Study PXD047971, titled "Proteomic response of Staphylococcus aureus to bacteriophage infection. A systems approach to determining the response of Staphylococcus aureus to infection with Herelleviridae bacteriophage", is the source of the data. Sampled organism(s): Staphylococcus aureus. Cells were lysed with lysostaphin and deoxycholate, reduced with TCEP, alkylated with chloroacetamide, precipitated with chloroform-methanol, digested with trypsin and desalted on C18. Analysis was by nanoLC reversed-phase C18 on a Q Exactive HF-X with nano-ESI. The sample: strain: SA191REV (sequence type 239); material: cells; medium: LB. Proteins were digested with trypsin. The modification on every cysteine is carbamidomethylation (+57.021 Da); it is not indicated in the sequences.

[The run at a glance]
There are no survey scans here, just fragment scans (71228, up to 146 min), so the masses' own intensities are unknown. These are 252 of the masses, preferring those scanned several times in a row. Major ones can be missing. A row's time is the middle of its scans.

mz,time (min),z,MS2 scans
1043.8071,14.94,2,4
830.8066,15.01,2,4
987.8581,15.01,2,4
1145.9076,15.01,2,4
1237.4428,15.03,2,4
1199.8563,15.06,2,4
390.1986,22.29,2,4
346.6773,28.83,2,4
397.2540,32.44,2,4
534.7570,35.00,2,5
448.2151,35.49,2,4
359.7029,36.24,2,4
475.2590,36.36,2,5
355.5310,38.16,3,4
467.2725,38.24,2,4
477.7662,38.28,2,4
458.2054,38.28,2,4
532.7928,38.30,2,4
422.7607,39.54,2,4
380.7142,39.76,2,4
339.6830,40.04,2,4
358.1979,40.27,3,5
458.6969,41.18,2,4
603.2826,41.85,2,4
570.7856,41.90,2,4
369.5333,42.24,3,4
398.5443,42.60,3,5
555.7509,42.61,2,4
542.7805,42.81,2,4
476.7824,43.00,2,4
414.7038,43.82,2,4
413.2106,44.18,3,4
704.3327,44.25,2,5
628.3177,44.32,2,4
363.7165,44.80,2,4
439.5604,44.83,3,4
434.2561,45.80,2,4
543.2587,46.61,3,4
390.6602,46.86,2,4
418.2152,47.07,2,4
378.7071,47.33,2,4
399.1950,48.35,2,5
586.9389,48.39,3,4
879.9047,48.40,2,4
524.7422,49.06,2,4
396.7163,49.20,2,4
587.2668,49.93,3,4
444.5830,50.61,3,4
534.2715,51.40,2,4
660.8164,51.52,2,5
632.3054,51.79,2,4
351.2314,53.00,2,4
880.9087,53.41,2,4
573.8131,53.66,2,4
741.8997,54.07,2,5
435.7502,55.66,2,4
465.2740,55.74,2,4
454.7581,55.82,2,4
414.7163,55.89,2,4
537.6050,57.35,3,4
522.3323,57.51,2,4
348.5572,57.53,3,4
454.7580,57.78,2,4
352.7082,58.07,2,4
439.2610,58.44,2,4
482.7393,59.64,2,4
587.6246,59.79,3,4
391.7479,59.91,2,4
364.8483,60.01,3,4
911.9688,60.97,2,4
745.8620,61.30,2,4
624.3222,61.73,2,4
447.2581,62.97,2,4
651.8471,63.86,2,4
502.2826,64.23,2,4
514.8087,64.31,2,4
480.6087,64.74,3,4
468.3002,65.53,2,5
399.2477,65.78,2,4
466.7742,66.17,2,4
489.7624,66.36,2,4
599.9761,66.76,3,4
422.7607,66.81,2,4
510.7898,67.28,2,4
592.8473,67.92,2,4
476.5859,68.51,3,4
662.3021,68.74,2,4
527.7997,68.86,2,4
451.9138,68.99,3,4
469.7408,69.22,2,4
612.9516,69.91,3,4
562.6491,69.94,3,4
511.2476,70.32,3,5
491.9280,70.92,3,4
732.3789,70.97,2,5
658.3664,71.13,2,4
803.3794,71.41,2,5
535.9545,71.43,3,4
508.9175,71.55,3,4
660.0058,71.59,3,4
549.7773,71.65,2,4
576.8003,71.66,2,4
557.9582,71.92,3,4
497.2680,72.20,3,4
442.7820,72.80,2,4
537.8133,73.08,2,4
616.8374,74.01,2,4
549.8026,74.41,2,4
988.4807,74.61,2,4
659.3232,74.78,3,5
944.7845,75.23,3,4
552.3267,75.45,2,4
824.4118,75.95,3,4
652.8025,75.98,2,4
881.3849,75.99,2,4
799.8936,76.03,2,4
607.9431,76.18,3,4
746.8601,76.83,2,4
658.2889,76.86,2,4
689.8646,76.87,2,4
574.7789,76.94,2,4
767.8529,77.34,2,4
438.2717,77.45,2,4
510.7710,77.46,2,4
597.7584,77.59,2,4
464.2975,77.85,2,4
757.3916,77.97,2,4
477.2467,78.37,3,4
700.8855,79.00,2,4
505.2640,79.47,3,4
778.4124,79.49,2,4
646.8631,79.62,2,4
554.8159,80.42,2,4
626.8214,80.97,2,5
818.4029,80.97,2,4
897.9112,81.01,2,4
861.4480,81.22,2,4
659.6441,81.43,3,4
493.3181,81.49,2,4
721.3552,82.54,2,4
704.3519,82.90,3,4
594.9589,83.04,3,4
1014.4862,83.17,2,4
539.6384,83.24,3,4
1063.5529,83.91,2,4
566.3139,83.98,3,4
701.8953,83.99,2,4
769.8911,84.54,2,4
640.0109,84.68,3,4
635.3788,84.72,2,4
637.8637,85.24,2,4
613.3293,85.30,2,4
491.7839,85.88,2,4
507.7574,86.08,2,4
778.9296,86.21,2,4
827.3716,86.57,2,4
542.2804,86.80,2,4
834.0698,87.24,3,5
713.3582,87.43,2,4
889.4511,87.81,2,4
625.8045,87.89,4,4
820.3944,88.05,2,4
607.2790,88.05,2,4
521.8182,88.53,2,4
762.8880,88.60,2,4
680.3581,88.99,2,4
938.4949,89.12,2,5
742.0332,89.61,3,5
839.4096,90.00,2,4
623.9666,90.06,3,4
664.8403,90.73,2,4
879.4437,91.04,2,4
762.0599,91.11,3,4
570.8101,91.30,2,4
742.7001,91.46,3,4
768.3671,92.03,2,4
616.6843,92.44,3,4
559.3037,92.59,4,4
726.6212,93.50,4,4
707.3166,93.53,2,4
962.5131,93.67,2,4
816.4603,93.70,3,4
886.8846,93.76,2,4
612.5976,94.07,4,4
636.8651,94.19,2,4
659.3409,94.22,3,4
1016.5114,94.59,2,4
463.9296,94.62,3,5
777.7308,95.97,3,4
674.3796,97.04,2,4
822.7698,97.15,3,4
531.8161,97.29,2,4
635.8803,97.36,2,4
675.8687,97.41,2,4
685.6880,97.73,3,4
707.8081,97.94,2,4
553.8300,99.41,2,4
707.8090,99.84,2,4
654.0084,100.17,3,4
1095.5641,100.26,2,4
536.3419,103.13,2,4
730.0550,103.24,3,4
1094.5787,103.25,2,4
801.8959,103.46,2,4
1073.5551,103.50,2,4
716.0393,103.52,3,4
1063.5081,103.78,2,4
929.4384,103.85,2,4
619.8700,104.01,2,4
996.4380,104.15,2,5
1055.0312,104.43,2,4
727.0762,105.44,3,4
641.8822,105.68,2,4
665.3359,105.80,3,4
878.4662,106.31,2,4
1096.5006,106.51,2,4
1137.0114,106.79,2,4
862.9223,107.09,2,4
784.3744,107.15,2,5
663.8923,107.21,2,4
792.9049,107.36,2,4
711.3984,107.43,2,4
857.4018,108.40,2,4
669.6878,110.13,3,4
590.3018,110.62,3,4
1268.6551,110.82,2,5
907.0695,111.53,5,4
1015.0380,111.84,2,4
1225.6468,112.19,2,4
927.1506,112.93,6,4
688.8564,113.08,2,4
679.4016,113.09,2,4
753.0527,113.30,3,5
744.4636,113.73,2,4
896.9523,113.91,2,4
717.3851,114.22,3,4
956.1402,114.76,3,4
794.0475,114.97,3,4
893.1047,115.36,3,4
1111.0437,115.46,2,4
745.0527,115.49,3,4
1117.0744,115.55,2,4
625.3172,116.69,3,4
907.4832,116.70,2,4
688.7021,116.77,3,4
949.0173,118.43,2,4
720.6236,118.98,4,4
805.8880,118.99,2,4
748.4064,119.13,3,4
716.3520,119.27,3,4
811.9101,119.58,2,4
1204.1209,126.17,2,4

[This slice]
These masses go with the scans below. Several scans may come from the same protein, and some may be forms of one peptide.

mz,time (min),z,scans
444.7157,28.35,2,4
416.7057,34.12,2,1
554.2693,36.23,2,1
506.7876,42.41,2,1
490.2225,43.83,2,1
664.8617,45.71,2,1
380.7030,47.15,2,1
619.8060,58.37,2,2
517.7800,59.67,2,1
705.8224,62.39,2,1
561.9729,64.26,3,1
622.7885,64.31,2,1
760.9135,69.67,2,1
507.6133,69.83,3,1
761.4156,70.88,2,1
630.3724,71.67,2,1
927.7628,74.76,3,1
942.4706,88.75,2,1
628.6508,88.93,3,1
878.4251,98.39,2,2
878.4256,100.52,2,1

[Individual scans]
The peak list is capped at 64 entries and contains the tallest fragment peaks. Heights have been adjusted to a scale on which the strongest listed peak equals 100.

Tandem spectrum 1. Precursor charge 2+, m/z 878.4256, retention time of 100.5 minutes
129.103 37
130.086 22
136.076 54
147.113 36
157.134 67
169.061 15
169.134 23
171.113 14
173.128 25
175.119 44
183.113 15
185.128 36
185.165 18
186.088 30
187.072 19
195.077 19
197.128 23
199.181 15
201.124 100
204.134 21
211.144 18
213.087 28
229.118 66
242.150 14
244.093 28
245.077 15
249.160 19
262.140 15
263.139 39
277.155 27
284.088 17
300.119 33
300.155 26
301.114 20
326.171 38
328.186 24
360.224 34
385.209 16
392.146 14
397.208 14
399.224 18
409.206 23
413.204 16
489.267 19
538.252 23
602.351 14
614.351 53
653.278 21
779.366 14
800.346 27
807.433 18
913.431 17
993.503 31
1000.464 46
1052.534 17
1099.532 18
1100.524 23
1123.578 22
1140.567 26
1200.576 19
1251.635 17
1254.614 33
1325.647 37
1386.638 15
Best hit: AIGQDATVSLFDEFDK
Confidence: 99%
From: Ferrichrome ABC transporter substrate-binding protein (QU38_05195, A0AA40JPB1)
Peak assignments: 129.103 is y1-18 | 130.086 is y1-17 | 147.113 is y1 | 157.134 is a2 | 185.128 is b2 | 242.150 is b3 | 262.140 is y2 | 301.114 is internal GQD | 392.146 is internal FDE | 409.206 is y3 | 538.252 is y4 | 653.278 is y5 | 800.346 is y6 | 913.431 is y7 | 1000.464 is y8 | 1099.532 is y9 | 1200.576 is y10 | 1386.638 is y12
Probably mixed in: DIVAESPDLVIVGGGIANADDPVEAAK [z=3] - 229.118 is b2 | 328.186 is b3 | 399.224 is b4 | 614.351 is y6 | 1100.524 is y11

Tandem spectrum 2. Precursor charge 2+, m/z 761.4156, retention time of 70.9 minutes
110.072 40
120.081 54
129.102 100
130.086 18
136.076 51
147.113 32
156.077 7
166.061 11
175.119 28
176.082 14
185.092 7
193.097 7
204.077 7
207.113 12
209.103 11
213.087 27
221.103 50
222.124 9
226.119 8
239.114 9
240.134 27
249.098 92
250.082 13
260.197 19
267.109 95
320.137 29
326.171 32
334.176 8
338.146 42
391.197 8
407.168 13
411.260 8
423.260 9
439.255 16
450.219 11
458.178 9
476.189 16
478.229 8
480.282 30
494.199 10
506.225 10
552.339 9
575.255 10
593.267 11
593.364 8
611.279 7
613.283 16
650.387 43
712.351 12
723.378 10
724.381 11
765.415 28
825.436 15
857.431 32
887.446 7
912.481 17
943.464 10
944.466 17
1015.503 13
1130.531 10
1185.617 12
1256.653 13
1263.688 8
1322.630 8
Best hit: EKPDLIIVYSTDK with an M+1 precursor
Confidence: 90%
From: Ferrichrome ABC transporter substrate-binding protein (QU38_05195, A0AA40JPB1)
Peak assignments: 129.102 is y1-18 | 130.086 is y1-17 | 136.076 is immonium Y | 147.113 is y1 | 240.134 is b2-18 | 450.219 is y4 | 613.283 is y5 | 712.351 is y6 | 825.436 is y7 | 1263.688 is y11

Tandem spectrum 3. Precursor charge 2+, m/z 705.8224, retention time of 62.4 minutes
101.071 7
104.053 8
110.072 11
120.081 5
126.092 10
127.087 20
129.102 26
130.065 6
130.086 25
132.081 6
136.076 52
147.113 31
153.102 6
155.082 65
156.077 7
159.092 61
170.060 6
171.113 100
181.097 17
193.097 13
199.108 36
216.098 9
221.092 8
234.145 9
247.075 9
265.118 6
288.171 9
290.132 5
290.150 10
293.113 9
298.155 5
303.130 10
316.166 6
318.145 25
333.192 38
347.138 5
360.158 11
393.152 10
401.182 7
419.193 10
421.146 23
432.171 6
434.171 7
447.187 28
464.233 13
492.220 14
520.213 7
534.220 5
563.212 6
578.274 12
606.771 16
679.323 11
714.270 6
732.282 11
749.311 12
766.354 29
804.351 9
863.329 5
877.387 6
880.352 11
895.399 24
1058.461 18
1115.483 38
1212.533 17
Best hit: PTPGYESTNMWK
Confidence: 99%
From: Ferrichrome ABC transporter substrate-binding protein (QU38_05195, A0AA40JPB1)
Peak assignments: 104.053 is immonium M | 127.087 is internal PG-28 | 129.102 is y1-18 | 130.086 is y1-17 | 136.076 is immonium Y | 147.113 is y1 | 155.082 is internal PG | 159.092 is immonium W | 171.113 is a2 | 181.097 is b2-18 | 193.097 is internal GY-28 | 199.108 is b2 | 216.098 is internal TN | 221.092 is internal GY | 265.118 is internal YE-28 | 293.113 is internal YE | 303.130 is internal STN | 316.166 is y2-17 | 318.145 is internal PGY | 333.192 is y2 | 347.138 is internal TNM | 419.193 is internal TPGY | 432.171 is internal NMW | 434.171 is internal STNM | 447.187 is internal PGYE | 464.233 is y3 | 534.220 is internal PGYES | 578.274 is y4 | 606.771 is y10^2+ | 679.323 is y5 | 766.354 is y6 | 877.387 is y7-18 | 895.399 is y7 | 1058.461 is y8 | 1115.483 is y9 | 1212.533 is y10

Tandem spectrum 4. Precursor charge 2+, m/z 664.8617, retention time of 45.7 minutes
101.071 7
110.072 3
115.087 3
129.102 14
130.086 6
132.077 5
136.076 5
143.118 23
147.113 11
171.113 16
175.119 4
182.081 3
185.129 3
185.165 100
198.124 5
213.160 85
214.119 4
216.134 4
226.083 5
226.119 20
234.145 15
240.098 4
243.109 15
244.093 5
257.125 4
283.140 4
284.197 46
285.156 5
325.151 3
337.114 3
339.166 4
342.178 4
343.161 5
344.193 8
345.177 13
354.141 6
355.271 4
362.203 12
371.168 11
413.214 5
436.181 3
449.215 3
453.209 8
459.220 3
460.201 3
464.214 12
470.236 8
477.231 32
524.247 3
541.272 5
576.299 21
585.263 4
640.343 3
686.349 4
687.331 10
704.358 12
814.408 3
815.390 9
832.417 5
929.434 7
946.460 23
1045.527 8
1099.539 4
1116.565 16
Best hit: IVAVNQQVDQSK
Confidence: 99%
From: Ferrichrome ABC transporter substrate-binding protein (QU38_05195, A0AA40JPB1)
Peak assignments: 101.071 is immonium Q | 129.102 is y1-18 | 130.086 is y1-17 | 143.118 is internal VA-28 | 147.113 is y1 | 171.113 is internal VA | 185.165 is a2 | 213.160 is b2 | 214.119 is internal VN | 216.134 is y2-18 | 234.145 is y2 | 243.109 is internal NQ | 244.093 is internal DQ | 257.125 is internal QQ | 284.197 is b3 | 285.156 is internal AVN | 342.178 is internal VNQ | 343.161 is internal QVD | 344.193 is y3-18 | 345.177 is y3-17 | 362.203 is y3 | 371.168 is internal NQQ | 413.214 is internal AVNQ | 459.220 is y4-18 | 460.201 is y4-17 | 470.236 is internal VNQQ | 477.231 is y4 | 576.299 is y5 | 686.349 is y6-18 | 687.331 is y6-17 | 704.358 is y6 | 814.408 is y7-18 | 815.390 is y7-17 | 832.417 is y7 | 929.434 is y8-17 | 946.460 is y8 | 1045.527 is y9 | 1099.539 is y10-17 | 1116.565 is y10

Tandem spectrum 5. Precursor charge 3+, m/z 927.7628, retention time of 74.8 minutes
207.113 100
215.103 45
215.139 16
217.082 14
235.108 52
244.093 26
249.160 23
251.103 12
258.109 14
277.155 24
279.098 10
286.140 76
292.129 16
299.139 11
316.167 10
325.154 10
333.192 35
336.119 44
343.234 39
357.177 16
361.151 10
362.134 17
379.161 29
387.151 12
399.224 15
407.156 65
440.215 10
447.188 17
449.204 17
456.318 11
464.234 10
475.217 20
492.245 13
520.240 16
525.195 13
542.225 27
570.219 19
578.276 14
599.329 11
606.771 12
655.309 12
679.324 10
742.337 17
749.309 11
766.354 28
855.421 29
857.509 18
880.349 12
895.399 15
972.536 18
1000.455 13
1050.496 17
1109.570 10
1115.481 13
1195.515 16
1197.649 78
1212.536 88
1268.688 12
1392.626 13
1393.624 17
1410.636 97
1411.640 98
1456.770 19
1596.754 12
Against scan 3, the neutral mass is about 1370.64 Da heavier. The peaks in common include scan 3's y3, y4, y5, y6, y7, y9, y10 and y10^2+.
Best hit: YAGDYIVSTSEGKPTPGYESTNMWK
Confidence: 99%
From: Ferrichrome ABC transporter substrate-binding protein (QU38_05195, A0AA40JPB1)
Peak assignments: 207.113 is a2 | 235.108 is b2 | 244.093 is internal AGD | 292.129 is b3 | 316.167 is y2-17 | 333.192 is y2 | 336.119 is internal GDY | 379.161 is a4 | 407.156 is b4 | 447.188 is internal PGYE | 449.204 is internal GDYI | 464.234 is y3 | 542.225 is a5 | 570.219 is b5 | 578.276 is y4 | 606.771 is y10^2+ | 679.324 is y5 | 766.354 is y6 | 895.399 is y7 | 1000.455 is y18^2+ | 1115.481 is y9 | 1195.515 is y10-17 | 1212.536 is y10 | 1392.626 is y12-18 | 1393.624 is y12-18 M+1 | 1410.636 is y12 | 1411.640 is y12 M+1

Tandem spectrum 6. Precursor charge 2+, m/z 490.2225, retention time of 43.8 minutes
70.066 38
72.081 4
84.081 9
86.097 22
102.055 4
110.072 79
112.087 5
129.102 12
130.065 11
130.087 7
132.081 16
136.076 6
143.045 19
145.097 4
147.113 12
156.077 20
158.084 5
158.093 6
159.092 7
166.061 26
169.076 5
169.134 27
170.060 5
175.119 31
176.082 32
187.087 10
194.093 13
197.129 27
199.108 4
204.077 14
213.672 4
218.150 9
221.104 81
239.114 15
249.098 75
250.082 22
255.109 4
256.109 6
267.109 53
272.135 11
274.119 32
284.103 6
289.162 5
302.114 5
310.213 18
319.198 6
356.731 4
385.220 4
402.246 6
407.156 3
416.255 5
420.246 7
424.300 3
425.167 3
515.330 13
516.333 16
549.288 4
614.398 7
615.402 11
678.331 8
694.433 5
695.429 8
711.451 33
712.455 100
Best hit: DWEETTAK
Confidence: 90%
From: Ferrichrome ABC transporter substrate-binding protein (QU38_05195, A0AA40JPB1)
Peak assignments: 84.081 is immonium K-17 | 102.055 is immonium E | 129.102 is y1-18 | 130.087 is y1-17 | 147.113 is y1 | 159.092 is immonium W | 218.150 is y2 | 274.119 is a2 | 284.103 is b2-18 | 302.114 is b2 | 319.198 is y3 | 420.246 is y4 | 549.288 is y5 | 678.331 is y6
Probably mixed in: EHPVLLNR [z=2] - 175.119 is y1 | 267.109 is b2 | 289.162 is y2 | 402.246 is y3 | 515.330 is y4 | 614.398 is y5 | 711.451 is y6

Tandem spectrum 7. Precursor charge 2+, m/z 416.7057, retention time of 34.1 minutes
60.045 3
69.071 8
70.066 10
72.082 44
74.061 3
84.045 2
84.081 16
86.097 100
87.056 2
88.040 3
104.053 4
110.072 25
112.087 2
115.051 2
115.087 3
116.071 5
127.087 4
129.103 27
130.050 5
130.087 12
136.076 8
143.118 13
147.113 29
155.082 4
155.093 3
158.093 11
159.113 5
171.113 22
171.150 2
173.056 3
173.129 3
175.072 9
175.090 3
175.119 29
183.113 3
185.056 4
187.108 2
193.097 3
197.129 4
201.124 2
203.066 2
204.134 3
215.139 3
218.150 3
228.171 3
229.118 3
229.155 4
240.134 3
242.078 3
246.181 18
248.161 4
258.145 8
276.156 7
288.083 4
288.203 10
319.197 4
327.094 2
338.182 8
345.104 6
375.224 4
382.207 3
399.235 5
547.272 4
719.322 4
Best hit: IGDGDVEK
Confidence: 99%
From: Ferrichrome ABC transporter substrate-binding protein (QU38_05195, A0AA40JPB1)
Peak assignments: 72.082 is immonium V | 84.045 is immonium E-18 | 84.081 is immonium K-17 | 86.097 is immonium L/I | 88.040 is immonium D | 129.103 is y1-18 | 130.087 is y1-17 | 143.118 is a2 | 147.113 is y1 | 171.113 is b2 | 173.056 is internal GD | 201.124 is internal VE-28 | 229.118 is internal VE | 258.145 is a3 | 276.156 is y2 | 288.083 is internal DGD | 345.104 is internal GDGD | 375.224 is y3 | 547.272 is y5 | 719.322 is y7

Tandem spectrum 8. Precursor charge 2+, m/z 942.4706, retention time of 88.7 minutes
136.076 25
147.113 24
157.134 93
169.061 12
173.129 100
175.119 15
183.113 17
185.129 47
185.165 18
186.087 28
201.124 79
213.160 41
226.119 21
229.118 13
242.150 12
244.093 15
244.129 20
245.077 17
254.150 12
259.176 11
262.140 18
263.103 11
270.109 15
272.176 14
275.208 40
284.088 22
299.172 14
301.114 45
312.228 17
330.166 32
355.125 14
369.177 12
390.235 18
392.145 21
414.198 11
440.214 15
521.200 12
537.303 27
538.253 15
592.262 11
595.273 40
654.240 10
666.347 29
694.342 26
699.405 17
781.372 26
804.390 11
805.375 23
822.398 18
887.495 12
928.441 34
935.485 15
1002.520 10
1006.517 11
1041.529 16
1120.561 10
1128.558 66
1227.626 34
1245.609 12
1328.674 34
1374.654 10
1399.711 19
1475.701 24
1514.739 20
Compared with scan 1, the neutral mass is about 128.09 Da heavier. The peaks in common include that scan's b2, b3 and y1. Shifted by that mass: that scan's y2 to 390.235 (y3 here), y3 to 537.303 (y4 here), y4 to 666.347 (y5 here), y5 to 781.372 (y6 here), y6 to 928.441 (y7 here).
Best hit: AIGQDATVSLFDEFDKK
Confidence: 99%
From: Ferrichrome ABC transporter substrate-binding protein (QU38_05195, A0AA40JPB1)
Peak assignments: 147.113 is y1 | 157.134 is a2 | 185.129 is b2 | 242.150 is b3 | 275.208 is y2 | 299.172 is internal IGQ | 301.114 is internal GQD | 390.235 is y3 | 392.145 is internal FDE | 414.198 is internal IGQD | 537.303 is y4 | 666.347 is y5 | 781.372 is y6 | 928.441 is y7 | 1041.529 is y8 | 1128.558 is y9 | 1227.626 is y10 | 1328.674 is y11 | 1399.711 is y12 | 1514.739 is y13
Probably mixed in: TVEVDGYNAIQVGFEDK [z=2] - 201.124 is b2 | 262.140 is y2 | 330.166 is b3 | 538.253 is y4 | 595.273 is y5 | 694.342 is y6 | 822.398 is y7 | 935.485 is y8 | 1006.517 is y9 | 1120.561 is y10

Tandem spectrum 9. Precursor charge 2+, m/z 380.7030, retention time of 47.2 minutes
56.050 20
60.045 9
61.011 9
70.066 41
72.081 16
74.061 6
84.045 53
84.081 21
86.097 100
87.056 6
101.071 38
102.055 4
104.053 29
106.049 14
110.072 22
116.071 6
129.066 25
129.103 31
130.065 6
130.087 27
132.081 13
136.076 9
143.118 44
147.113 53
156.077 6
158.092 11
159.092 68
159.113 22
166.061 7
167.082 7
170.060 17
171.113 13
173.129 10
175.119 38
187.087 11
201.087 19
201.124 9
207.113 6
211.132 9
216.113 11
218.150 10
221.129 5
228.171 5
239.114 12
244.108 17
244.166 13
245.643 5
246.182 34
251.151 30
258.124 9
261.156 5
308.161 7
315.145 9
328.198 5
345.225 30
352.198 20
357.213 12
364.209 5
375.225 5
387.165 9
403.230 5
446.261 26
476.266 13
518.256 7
Best hit: AGWAEVK
Confidence: 99%
From: Ferrichrome ABC transporter substrate-binding protein (QU38_05195, A0AA40JPB1)
Peak assignments: 72.081 is immonium V | 84.045 is immonium E-18 | 84.081 is immonium K-17 | 101.071 is a2 | 102.055 is immonium E | 129.066 is b2 | 129.103 is y1-18 | 130.087 is y1-17 | 147.113 is y1 | 159.092 is immonium W | 228.171 is y2-18 | 246.182 is y2 | 308.161 is y5-17^2+ | 315.145 is b3 | 357.213 is y3-18 | 375.225 is y3 | 387.165 is internal WAE | 446.261 is y4

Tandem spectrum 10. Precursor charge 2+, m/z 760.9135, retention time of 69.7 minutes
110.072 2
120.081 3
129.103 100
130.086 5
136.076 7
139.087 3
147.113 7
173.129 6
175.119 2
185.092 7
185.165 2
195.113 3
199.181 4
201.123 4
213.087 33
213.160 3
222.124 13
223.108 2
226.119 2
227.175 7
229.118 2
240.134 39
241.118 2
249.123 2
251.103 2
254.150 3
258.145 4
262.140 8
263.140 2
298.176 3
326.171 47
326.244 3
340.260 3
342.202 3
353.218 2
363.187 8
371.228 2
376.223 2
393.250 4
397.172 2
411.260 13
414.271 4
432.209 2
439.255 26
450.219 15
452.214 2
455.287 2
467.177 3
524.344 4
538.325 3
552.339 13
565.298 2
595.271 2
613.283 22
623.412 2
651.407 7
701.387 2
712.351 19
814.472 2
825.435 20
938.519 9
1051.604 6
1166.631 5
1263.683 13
Best hit: EKPDLIIVYSTDK
Confidence: 99%
From: Ferrichrome ABC transporter substrate-binding protein (QU38_05195, A0AA40JPB1)
Peak assignments: 129.103 is y1-18 | 130.086 is y1-17 | 136.076 is immonium Y | 147.113 is y1 | 240.134 is b2-18 | 241.118 is b2-17 | 258.145 is b2 | 262.140 is y2 | 326.171 is internal PDL | 326.244 is internal IIV | 340.260 is internal LII | 342.202 is internal DLI | 363.187 is y3 | 376.223 is internal IVY | 432.209 is y4-18 | 439.255 is internal PDLI | 450.219 is y4 | 452.214 is b4-18 | 455.287 is internal DLII | 467.177 is internal YSTD | 552.339 is internal PDLII | 565.298 is b5-18 | 595.271 is y5-18 | 613.283 is y5 | 651.407 is internal PDLIIV | 712.351 is y6 | 825.435 is y7 | 938.519 is y8 | 1051.604 is y9 | 1166.631 is y10 | 1263.683 is y11

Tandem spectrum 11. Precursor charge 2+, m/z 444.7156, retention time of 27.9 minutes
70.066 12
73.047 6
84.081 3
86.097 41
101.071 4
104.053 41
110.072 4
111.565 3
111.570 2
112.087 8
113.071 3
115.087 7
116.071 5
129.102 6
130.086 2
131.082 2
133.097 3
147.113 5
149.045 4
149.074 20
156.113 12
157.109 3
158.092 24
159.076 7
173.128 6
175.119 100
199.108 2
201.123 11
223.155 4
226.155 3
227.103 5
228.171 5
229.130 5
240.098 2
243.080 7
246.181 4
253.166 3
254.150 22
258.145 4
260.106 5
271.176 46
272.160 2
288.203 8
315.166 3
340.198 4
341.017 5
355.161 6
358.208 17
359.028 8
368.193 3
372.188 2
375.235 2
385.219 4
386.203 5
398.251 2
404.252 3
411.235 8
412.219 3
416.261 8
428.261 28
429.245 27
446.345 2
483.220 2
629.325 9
Best hit: MQPEQQK
Confidence: 50%
From: Ferrichrome ABC transporter substrate-binding protein (QU38_05195, A0AA40JPB1), if the peptide is right
Peak assignments: 70.066 is immonium P | 84.081 is immonium K-17 | 101.071 is immonium Q | 104.053 is immonium M | 129.102 is y1-18 | 130.086 is y1-17 | 147.113 is y1 | 243.080 is b2-17 | 258.145 is y2-17 | 260.106 is b2 | 315.166 is y5^2+ | 385.219 is y3-18 | 386.203 is y3-17 | 629.325 is y5

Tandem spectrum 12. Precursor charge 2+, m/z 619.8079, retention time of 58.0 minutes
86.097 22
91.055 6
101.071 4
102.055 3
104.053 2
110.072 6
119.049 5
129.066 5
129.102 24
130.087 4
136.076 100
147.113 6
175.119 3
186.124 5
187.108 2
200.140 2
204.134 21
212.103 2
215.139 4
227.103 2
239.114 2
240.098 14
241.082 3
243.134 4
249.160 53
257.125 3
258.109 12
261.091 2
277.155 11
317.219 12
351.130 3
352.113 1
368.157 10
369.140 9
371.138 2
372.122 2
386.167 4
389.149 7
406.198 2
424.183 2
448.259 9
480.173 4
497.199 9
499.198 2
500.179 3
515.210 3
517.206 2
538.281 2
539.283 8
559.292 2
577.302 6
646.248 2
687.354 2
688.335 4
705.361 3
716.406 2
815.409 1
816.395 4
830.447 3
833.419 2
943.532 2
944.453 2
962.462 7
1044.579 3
Best hit: YLEQQEMLGK
Confidence: 99%
From: Ferrichrome ABC transporter substrate-binding protein (QU38_05195, A0AA40JPB1)
Peak assignments: 86.097 is immonium L/I | 101.071 is immonium Q | 102.055 is immonium E | 104.053 is immonium M | 129.102 is y1-18 | 130.087 is y1-17 | 136.076 is immonium Y | 147.113 is y1 | 186.124 is y2-18 | 187.108 is y2-17 | 204.134 is y2 | 215.139 is internal LE-28 | 240.098 is internal EQ-18 | 243.134 is internal LE | 249.160 is a2 | 257.125 is internal QQ | 258.109 is internal EQ | 261.091 is internal EM | 277.155 is b2 | 317.219 is y3 | 368.157 is internal EQQ-18 | 371.138 is internal QEM-18 | 386.167 is internal EQQ | 389.149 is internal QEM | 406.198 is b3 | 448.259 is y4 | 515.210 is internal EQQE | 517.206 is internal QQEM | 538.281 is y9^2+ | 559.292 is y5-18 | 577.302 is y5 | 687.354 is y6-18 | 688.335 is y6-17 | 705.361 is y6 | 815.409 is y7-18 | 816.395 is y7-17 | 833.419 is y7 | 944.453 is y8-18 | 962.462 is y8

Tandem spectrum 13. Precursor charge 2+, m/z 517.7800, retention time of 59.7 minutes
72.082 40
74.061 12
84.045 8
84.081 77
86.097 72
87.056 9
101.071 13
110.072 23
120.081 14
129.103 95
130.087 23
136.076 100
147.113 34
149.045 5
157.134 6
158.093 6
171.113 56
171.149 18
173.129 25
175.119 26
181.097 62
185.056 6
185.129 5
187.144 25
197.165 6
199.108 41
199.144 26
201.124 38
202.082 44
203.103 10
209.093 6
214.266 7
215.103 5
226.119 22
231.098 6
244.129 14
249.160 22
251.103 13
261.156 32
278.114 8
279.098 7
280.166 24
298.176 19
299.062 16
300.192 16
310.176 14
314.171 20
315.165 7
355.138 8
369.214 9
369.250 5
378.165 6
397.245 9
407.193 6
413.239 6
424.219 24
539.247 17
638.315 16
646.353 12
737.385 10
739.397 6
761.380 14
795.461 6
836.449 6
Best hit: PTVVVDYNK
Confidence: 99%
From: Ferrichrome ABC transporter substrate-binding protein (QU38_05195, A0AA40JPB1)
Peak assignments: 72.082 is immonium V | 74.061 is immonium T | 84.081 is immonium K-17 | 87.056 is immonium N | 129.103 is y1-18 | 130.087 is y1-17 | 136.076 is immonium Y | 147.113 is y1 | 171.113 is a2 | 181.097 is b2-18 | 199.108 is b2 | 244.129 is y2-17 | 261.156 is y2 | 280.166 is b3-18 | 298.176 is b3 | 300.192 is internal TVV | 314.171 is internal VVD | 369.250 is a4 | 378.165 is internal VDY | 397.245 is b4 | 407.193 is y3-17 | 413.239 is internal VVVD | 424.219 is y3 | 539.247 is y4 | 638.315 is y5 | 737.385 is y6 | 836.449 is y7

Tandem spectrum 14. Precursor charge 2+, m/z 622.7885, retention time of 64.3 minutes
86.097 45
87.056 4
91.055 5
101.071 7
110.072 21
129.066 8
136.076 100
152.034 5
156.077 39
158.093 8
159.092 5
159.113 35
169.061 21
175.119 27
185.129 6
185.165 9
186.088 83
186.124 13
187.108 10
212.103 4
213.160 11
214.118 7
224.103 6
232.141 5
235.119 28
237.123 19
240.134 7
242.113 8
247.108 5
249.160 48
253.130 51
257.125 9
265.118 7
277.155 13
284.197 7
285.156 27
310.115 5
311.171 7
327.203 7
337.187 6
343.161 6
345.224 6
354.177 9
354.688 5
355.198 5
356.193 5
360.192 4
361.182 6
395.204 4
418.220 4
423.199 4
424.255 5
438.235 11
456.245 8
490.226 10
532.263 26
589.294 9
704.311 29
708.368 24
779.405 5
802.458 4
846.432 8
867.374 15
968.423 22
Best hit: LYTYGDNWGR
Confidence: 99%
From: Ferrichrome ABC transporter substrate-binding protein (QU38_05195, A0AA40JPB1)
Peak assignments: 86.097 is immonium L/I | 87.056 is immonium N | 136.076 is immonium Y | 158.093 is y1-17 | 159.092 is immonium W | 175.119 is y1 | 232.141 is y2 | 249.160 is a2 | 277.155 is b2 | 360.192 is b3-18 | 418.220 is y3 | 532.263 is y4 | 704.311 is y6 | 867.374 is y7 | 968.423 is y8
Probably mixed in: SVLGDHVNQAGSLVEADR [z=3] - 187.108 is b2 | 361.182 is y3 | 490.226 is y4 | 589.294 is y5 | 708.368 is b7 | 846.432 is y8

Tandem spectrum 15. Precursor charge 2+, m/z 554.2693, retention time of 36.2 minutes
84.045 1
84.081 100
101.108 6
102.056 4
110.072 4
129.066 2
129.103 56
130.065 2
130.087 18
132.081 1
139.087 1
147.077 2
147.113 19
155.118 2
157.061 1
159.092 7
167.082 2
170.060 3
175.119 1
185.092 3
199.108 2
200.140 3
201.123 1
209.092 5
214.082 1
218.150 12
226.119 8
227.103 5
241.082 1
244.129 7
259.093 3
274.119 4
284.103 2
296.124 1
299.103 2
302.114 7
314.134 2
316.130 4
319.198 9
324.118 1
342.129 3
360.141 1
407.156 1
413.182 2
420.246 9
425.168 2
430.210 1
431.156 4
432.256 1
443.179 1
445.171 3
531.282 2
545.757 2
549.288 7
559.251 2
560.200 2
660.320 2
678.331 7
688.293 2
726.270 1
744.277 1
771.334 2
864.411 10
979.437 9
Against scan 6, this peptide measures about 128.09 Da heavier. Shared peaks include that scan's y1, y2, y3, y4, y5 and y6. Shifted by that mass: that scan's b2 to 430.210 (b3 here).
Best hit: KDWEETTAK
Confidence: 99%
From: Ferrichrome ABC transporter substrate-binding protein (QU38_05195, A0AA40JPB1)
Peak assignments: 84.045 is immonium E-18 | 84.081 is immonium K-17 | 101.108 is a1 | 102.056 is immonium E | 129.103 is y1-18 | 130.087 is y1-17 | 147.113 is y1 | 159.092 is immonium W | 200.140 is y2-18 | 201.123 is y2-17 | 218.150 is y2 | 226.119 is b2-18 | 227.103 is b2-17 | 244.129 is b2 | 319.198 is y3 | 342.129 is internal EET-18 | 360.141 is internal EET | 413.182 is b3-17 | 420.246 is y4 | 430.210 is b3 | 431.156 is internal DWE | 445.171 is internal WEE | 531.282 is y5-18 | 545.757 is p-17^2+ | 549.288 is y5 | 559.251 is b4 | 560.200 is internal DWEE | 660.320 is y6-18 | 678.331 is y6 | 688.293 is b5 | 771.334 is b6-18 | 864.411 is y7 | 979.437 is y8

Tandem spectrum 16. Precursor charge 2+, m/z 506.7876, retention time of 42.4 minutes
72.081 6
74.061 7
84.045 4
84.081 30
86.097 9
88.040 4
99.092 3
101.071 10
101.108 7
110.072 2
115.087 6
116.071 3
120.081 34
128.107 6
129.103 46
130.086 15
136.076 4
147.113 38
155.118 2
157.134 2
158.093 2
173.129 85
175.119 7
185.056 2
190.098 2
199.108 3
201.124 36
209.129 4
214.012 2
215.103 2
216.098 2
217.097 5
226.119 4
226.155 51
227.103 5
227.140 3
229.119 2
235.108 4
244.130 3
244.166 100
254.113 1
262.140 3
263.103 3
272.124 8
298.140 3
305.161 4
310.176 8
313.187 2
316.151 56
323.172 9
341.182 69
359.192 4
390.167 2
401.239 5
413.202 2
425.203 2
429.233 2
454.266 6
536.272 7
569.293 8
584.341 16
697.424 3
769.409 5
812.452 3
Best hit: TVDIPKDPK
Confidence: 99%
From: Ferrichrome ABC transporter substrate-binding protein (QU38_05195, A0AA40JPB1)
Peak assignments: 72.081 is immonium V | 74.061 is a1 | 84.081 is immonium K-17 | 86.097 is immonium L/I | 88.040 is immonium D | 101.108 is immonium K | 129.103 is y1-18 | 130.086 is y1-17 | 147.113 is y1 | 173.129 is a2 | 201.124 is b2 | 215.103 is internal VD | 226.155 is y2-18 | 227.140 is y2-17 | 229.119 is internal DI | 244.130 is internal KD | 244.166 is y2 | 298.140 is b3-18 | 316.151 is b3 | 341.182 is y3-18 | 359.192 is y3 | 401.239 is a4 | 429.233 is b4 | 454.266 is internal DIPK | 584.341 is y5 | 697.424 is y6 | 769.409 is b7 | 812.452 is y7

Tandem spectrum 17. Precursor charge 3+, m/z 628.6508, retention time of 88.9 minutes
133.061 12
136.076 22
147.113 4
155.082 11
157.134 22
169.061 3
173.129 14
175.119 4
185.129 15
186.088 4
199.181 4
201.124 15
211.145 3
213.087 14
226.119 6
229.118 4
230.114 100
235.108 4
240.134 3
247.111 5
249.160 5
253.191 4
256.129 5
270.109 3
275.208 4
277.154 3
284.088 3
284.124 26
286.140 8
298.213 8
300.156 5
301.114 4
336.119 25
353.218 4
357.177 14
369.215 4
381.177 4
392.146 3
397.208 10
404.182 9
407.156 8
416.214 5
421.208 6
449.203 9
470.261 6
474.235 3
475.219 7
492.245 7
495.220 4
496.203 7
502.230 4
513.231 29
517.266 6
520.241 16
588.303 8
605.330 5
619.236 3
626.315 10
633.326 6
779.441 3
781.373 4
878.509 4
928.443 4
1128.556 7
The same neutral mass as scan 8, at another charge and at about the same time. Recurring here: that scan's b2, y1, y2, y6, y7 and y9.
Best hit: AIGQDATVSLFDEFDKK
Confidence: 90%
From: Ferrichrome ABC transporter substrate-binding protein (QU38_05195, A0AA40JPB1)
Peak assignments: 147.113 is y1 | 157.134 is a2 | 185.129 is b2 | 275.208 is y2 | 781.373 is y6 | 928.443 is y7 | 1128.556 is y9

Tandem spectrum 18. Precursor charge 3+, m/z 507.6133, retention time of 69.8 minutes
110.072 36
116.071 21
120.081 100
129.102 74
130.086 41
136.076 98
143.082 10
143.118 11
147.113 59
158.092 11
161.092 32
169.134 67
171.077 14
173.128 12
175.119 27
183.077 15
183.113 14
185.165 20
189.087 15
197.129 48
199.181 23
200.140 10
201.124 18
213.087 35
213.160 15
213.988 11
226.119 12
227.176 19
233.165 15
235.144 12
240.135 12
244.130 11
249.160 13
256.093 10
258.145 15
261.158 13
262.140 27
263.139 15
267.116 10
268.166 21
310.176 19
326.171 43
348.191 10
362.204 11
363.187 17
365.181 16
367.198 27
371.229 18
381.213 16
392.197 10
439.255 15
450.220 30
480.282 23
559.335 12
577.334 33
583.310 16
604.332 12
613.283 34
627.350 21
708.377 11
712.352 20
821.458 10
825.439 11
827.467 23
Same neutral mass as scan 10, in a different charge state and at about the same time. Shared peaks include scan 10's b2, y1, y2, y3, y4, y5, y6 and y7.
Best hit: EKPDLIIVYSTDK
Confidence: 99%
From: Ferrichrome ABC transporter substrate-binding protein (QU38_05195, A0AA40JPB1)
Peak assignments: 129.102 is y1-18 | 130.086 is y1-17 | 136.076 is immonium Y | 147.113 is y1 | 240.135 is b2-18 | 244.130 is y2-18 | 258.145 is b2 | 262.140 is y2 | 326.171 is internal PDL | 363.187 is y3 | 439.255 is internal PDLI | 450.220 is y4 | 583.310 is b5 | 613.283 is y5 | 712.352 is y6 | 825.439 is y7

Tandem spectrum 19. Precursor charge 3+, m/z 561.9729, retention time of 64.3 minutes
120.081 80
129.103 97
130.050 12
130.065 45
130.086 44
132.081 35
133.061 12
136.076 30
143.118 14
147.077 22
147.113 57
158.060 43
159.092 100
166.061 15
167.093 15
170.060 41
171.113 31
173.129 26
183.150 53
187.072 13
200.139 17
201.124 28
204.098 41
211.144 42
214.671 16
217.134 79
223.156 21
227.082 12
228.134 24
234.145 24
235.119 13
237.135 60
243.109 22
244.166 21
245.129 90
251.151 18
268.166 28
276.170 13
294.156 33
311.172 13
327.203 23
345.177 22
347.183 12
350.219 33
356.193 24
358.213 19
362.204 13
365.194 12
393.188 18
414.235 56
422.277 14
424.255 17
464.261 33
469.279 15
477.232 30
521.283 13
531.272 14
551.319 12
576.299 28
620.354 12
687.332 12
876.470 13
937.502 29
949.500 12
Compared with scan 4, this peptide measures about 355.19 Da heavier. The peaks in common include that scan's y1, y2, y3, y4 and y5.
Best hit: LGANIVAVNQQVDQSK
Confidence: 99%
From: Ferrichrome ABC transporter substrate-binding protein (QU38_05195, A0AA40JPB1)
Peak assignments: 129.103 is y1-18 | 130.086 is y1-17 | 143.118 is a2 | 147.113 is y1 | 171.113 is b2 | 234.145 is y2 | 345.177 is y3-17 | 356.193 is b4 | 362.204 is y3 | 469.279 is b5 | 477.232 is y4 | 551.319 is b6-17 | 576.299 is y5 | 687.332 is y6-17

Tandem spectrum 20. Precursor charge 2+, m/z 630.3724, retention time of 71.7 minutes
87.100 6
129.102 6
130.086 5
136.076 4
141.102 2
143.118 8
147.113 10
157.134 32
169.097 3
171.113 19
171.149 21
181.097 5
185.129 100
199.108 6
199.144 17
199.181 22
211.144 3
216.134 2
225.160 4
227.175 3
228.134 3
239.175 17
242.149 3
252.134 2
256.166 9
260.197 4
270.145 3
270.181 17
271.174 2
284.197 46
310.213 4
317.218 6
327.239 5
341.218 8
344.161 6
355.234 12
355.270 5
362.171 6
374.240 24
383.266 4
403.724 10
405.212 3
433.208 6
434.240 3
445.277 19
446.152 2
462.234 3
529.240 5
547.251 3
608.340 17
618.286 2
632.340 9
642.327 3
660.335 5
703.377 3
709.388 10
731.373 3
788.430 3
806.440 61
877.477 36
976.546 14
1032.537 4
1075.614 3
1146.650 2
Best hit: IAVVAPTYAGGLK
Confidence: 99%
From: Ferrichrome ABC transporter substrate-binding protein (QU38_05195, A0AA40JPB1)
Peak assignments: 129.102 is y1-18 | 130.086 is y1-17 | 136.076 is immonium Y | 141.102 is internal AP-28 | 143.118 is internal AV-28 | 147.113 is y1 | 157.134 is a2 | 169.097 is internal AP | 171.113 is internal AV | 171.149 is internal VV-28 | 181.097 is internal PT-18 | 185.129 is b2 | 199.108 is internal PT | 199.144 is internal VV | 228.134 is internal GGL | 252.134 is internal APT-18 | 260.197 is y2 | 270.145 is internal APT | 270.181 is internal AVV | 284.197 is b3 | 317.218 is y3 | 341.218 is internal AVVA | 344.161 is internal PTY-18 | 355.270 is a4 | 362.171 is internal PTY | 374.240 is y4 | 383.266 is b4 | 403.724 is y8^2+ | 433.208 is internal APTY | 445.277 is y5 | 547.251 is internal PTYAGG | 608.340 is y6 | 709.388 is y7 | 788.430 is y8-18 | 806.440 is y8 | 877.477 is y9 | 976.546 is y10 | 1075.614 is y11 | 1146.650 is y12

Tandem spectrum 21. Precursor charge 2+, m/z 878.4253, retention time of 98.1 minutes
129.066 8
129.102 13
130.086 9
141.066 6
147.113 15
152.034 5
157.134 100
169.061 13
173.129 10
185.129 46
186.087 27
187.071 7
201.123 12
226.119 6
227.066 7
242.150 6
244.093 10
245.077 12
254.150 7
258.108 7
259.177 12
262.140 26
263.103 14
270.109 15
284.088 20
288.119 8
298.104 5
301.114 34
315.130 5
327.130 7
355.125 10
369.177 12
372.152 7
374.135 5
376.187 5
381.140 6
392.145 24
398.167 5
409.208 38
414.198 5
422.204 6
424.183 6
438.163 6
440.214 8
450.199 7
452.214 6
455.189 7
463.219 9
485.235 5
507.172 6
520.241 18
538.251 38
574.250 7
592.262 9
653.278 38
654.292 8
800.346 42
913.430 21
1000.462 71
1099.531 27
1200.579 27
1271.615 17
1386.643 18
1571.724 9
Same precursor as scan 1, but 2 min earlier. Shared peaks include scan 1's y4, y5, y6, y7, y8, y9, y10 and y12.
Best hit: AIGQDATVSLFDEFDK
Confidence: 99%
From: Ferrichrome ABC transporter substrate-binding protein (QU38_05195, A0AA40JPB1)
Peak assignments: 129.102 is y1-18 | 130.086 is y1-17 | 147.113 is y1 | 157.134 is a2 | 173.129 is internal TV-28 | 185.129 is b2 | 186.087 is internal GQ | 187.071 is internal DA | 201.123 is internal TV | 227.066 is internal DE-18 | 242.150 is b3 | 244.093 is internal QD | 245.077 is internal DE | 262.140 is y2 | 263.103 is internal FD | 270.109 is internal DAT-18 | 288.119 is internal DAT | 301.114 is internal GQD | 315.130 is internal QDA | 372.152 is internal GQDA | 374.135 is internal FDE-18 | 376.187 is internal LFD | 392.145 is internal FDE | 409.208 is y3 | 414.198 is internal IGQD | 463.219 is internal SLFD | 485.235 is b5 | 507.172 is internal DEFD | 520.241 is y4-18 | 538.251 is y4 | 653.278 is y5 | 800.346 is y6 | 913.430 is y7 | 1000.462 is y8 | 1099.531 is y9 | 1200.579 is y10 | 1271.615 is y11 | 1386.643 is y12 | 1571.724 is y14

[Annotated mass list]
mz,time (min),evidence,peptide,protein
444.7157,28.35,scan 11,MQPEQQK (uncertain),"Ferrichrome ABC transporter substrate-binding protein (A0AA40JPB1), if the peptide is right"
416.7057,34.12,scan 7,IGDGDVEK,Ferrichrome ABC transporter substrate-binding protein (A0AA40JPB1)
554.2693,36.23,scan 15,KDWEETTAK,Ferrichrome ABC transporter substrate-binding protein (A0AA40JPB1)
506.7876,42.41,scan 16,TVDIPKDPK,Ferrichrome ABC transporter substrate-binding protein (A0AA40JPB1)
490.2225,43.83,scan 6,DWEETTAK,Ferrichrome ABC transporter substrate-binding protein (A0AA40JPB1)
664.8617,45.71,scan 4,IVAVNQQVDQSK,Ferrichrome ABC transporter substrate-binding protein (A0AA40JPB1)
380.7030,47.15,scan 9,AGWAEVK,Ferrichrome ABC transporter substrate-binding protein (A0AA40JPB1)
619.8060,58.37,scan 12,YLEQQEMLGK,Ferrichrome ABC transporter substrate-binding protein (A0AA40JPB1)
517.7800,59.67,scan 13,PTVVVDYNK,Ferrichrome ABC transporter substrate-binding protein (A0AA40JPB1)
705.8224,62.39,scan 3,PTPGYESTNMWK,Ferrichrome ABC transporter substrate-binding protein (A0AA40JPB1)
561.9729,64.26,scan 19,LGANIVAVNQQVDQSK,Ferrichrome ABC transporter substrate-binding protein (A0AA40JPB1)
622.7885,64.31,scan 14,LYTYGDNWGR,Ferrichrome ABC transporter substrate-binding protein (A0AA40JPB1)
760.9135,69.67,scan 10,EKPDLIIVYSTDK,Ferrichrome ABC transporter substrate-binding protein (A0AA40JPB1)
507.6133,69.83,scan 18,EKPDLIIVYSTDK,Ferrichrome ABC transporter substrate-binding protein (A0AA40JPB1)
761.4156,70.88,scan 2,EKPDLIIVYSTDK with an M+1 precursor,Ferrichrome ABC transporter substrate-binding protein (A0AA40JPB1)
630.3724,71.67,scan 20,IAVVAPTYAGGLK,Ferrichrome ABC transporter substrate-binding protein (A0AA40JPB1)
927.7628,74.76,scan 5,YAGDYIVSTSEGKPTPGYESTNMWK,Ferrichrome ABC transporter substrate-binding protein (A0AA40JPB1)
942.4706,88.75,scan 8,AIGQDATVSLFDEFDKK,Ferrichrome ABC transporter substrate-binding protein (A0AA40JPB1)
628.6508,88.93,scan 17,AIGQDATVSLFDEFDKK,Ferrichrome ABC transporter substrate-binding protein (A0AA40JPB1)
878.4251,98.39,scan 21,AIGQDATVSLFDEFDK,Ferrichrome ABC transporter substrate-binding protein (A0AA40JPB1)
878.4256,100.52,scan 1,AIGQDATVSLFDEFDK,Ferrichrome ABC transporter substrate-binding protein (A0AA40JPB1)

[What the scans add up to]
- Scans 1, 2, 3, 4, 5, 6, 7, 8, 9, 10, 12, 13, 14, 15, 16, 17, 18, 19, 20 and 21: 16 peptides of Ferrichrome ABC transporter substrate-binding protein (QU38_05195, A0AA40JPB1). These scans cover residues 40-48, 50-62, 64-79, 91-98, 102-114, 124-132, 135-144, 157-165, 173-199, 223-229 and 236-260 of its 302 residues. Scan 11 may belong here too.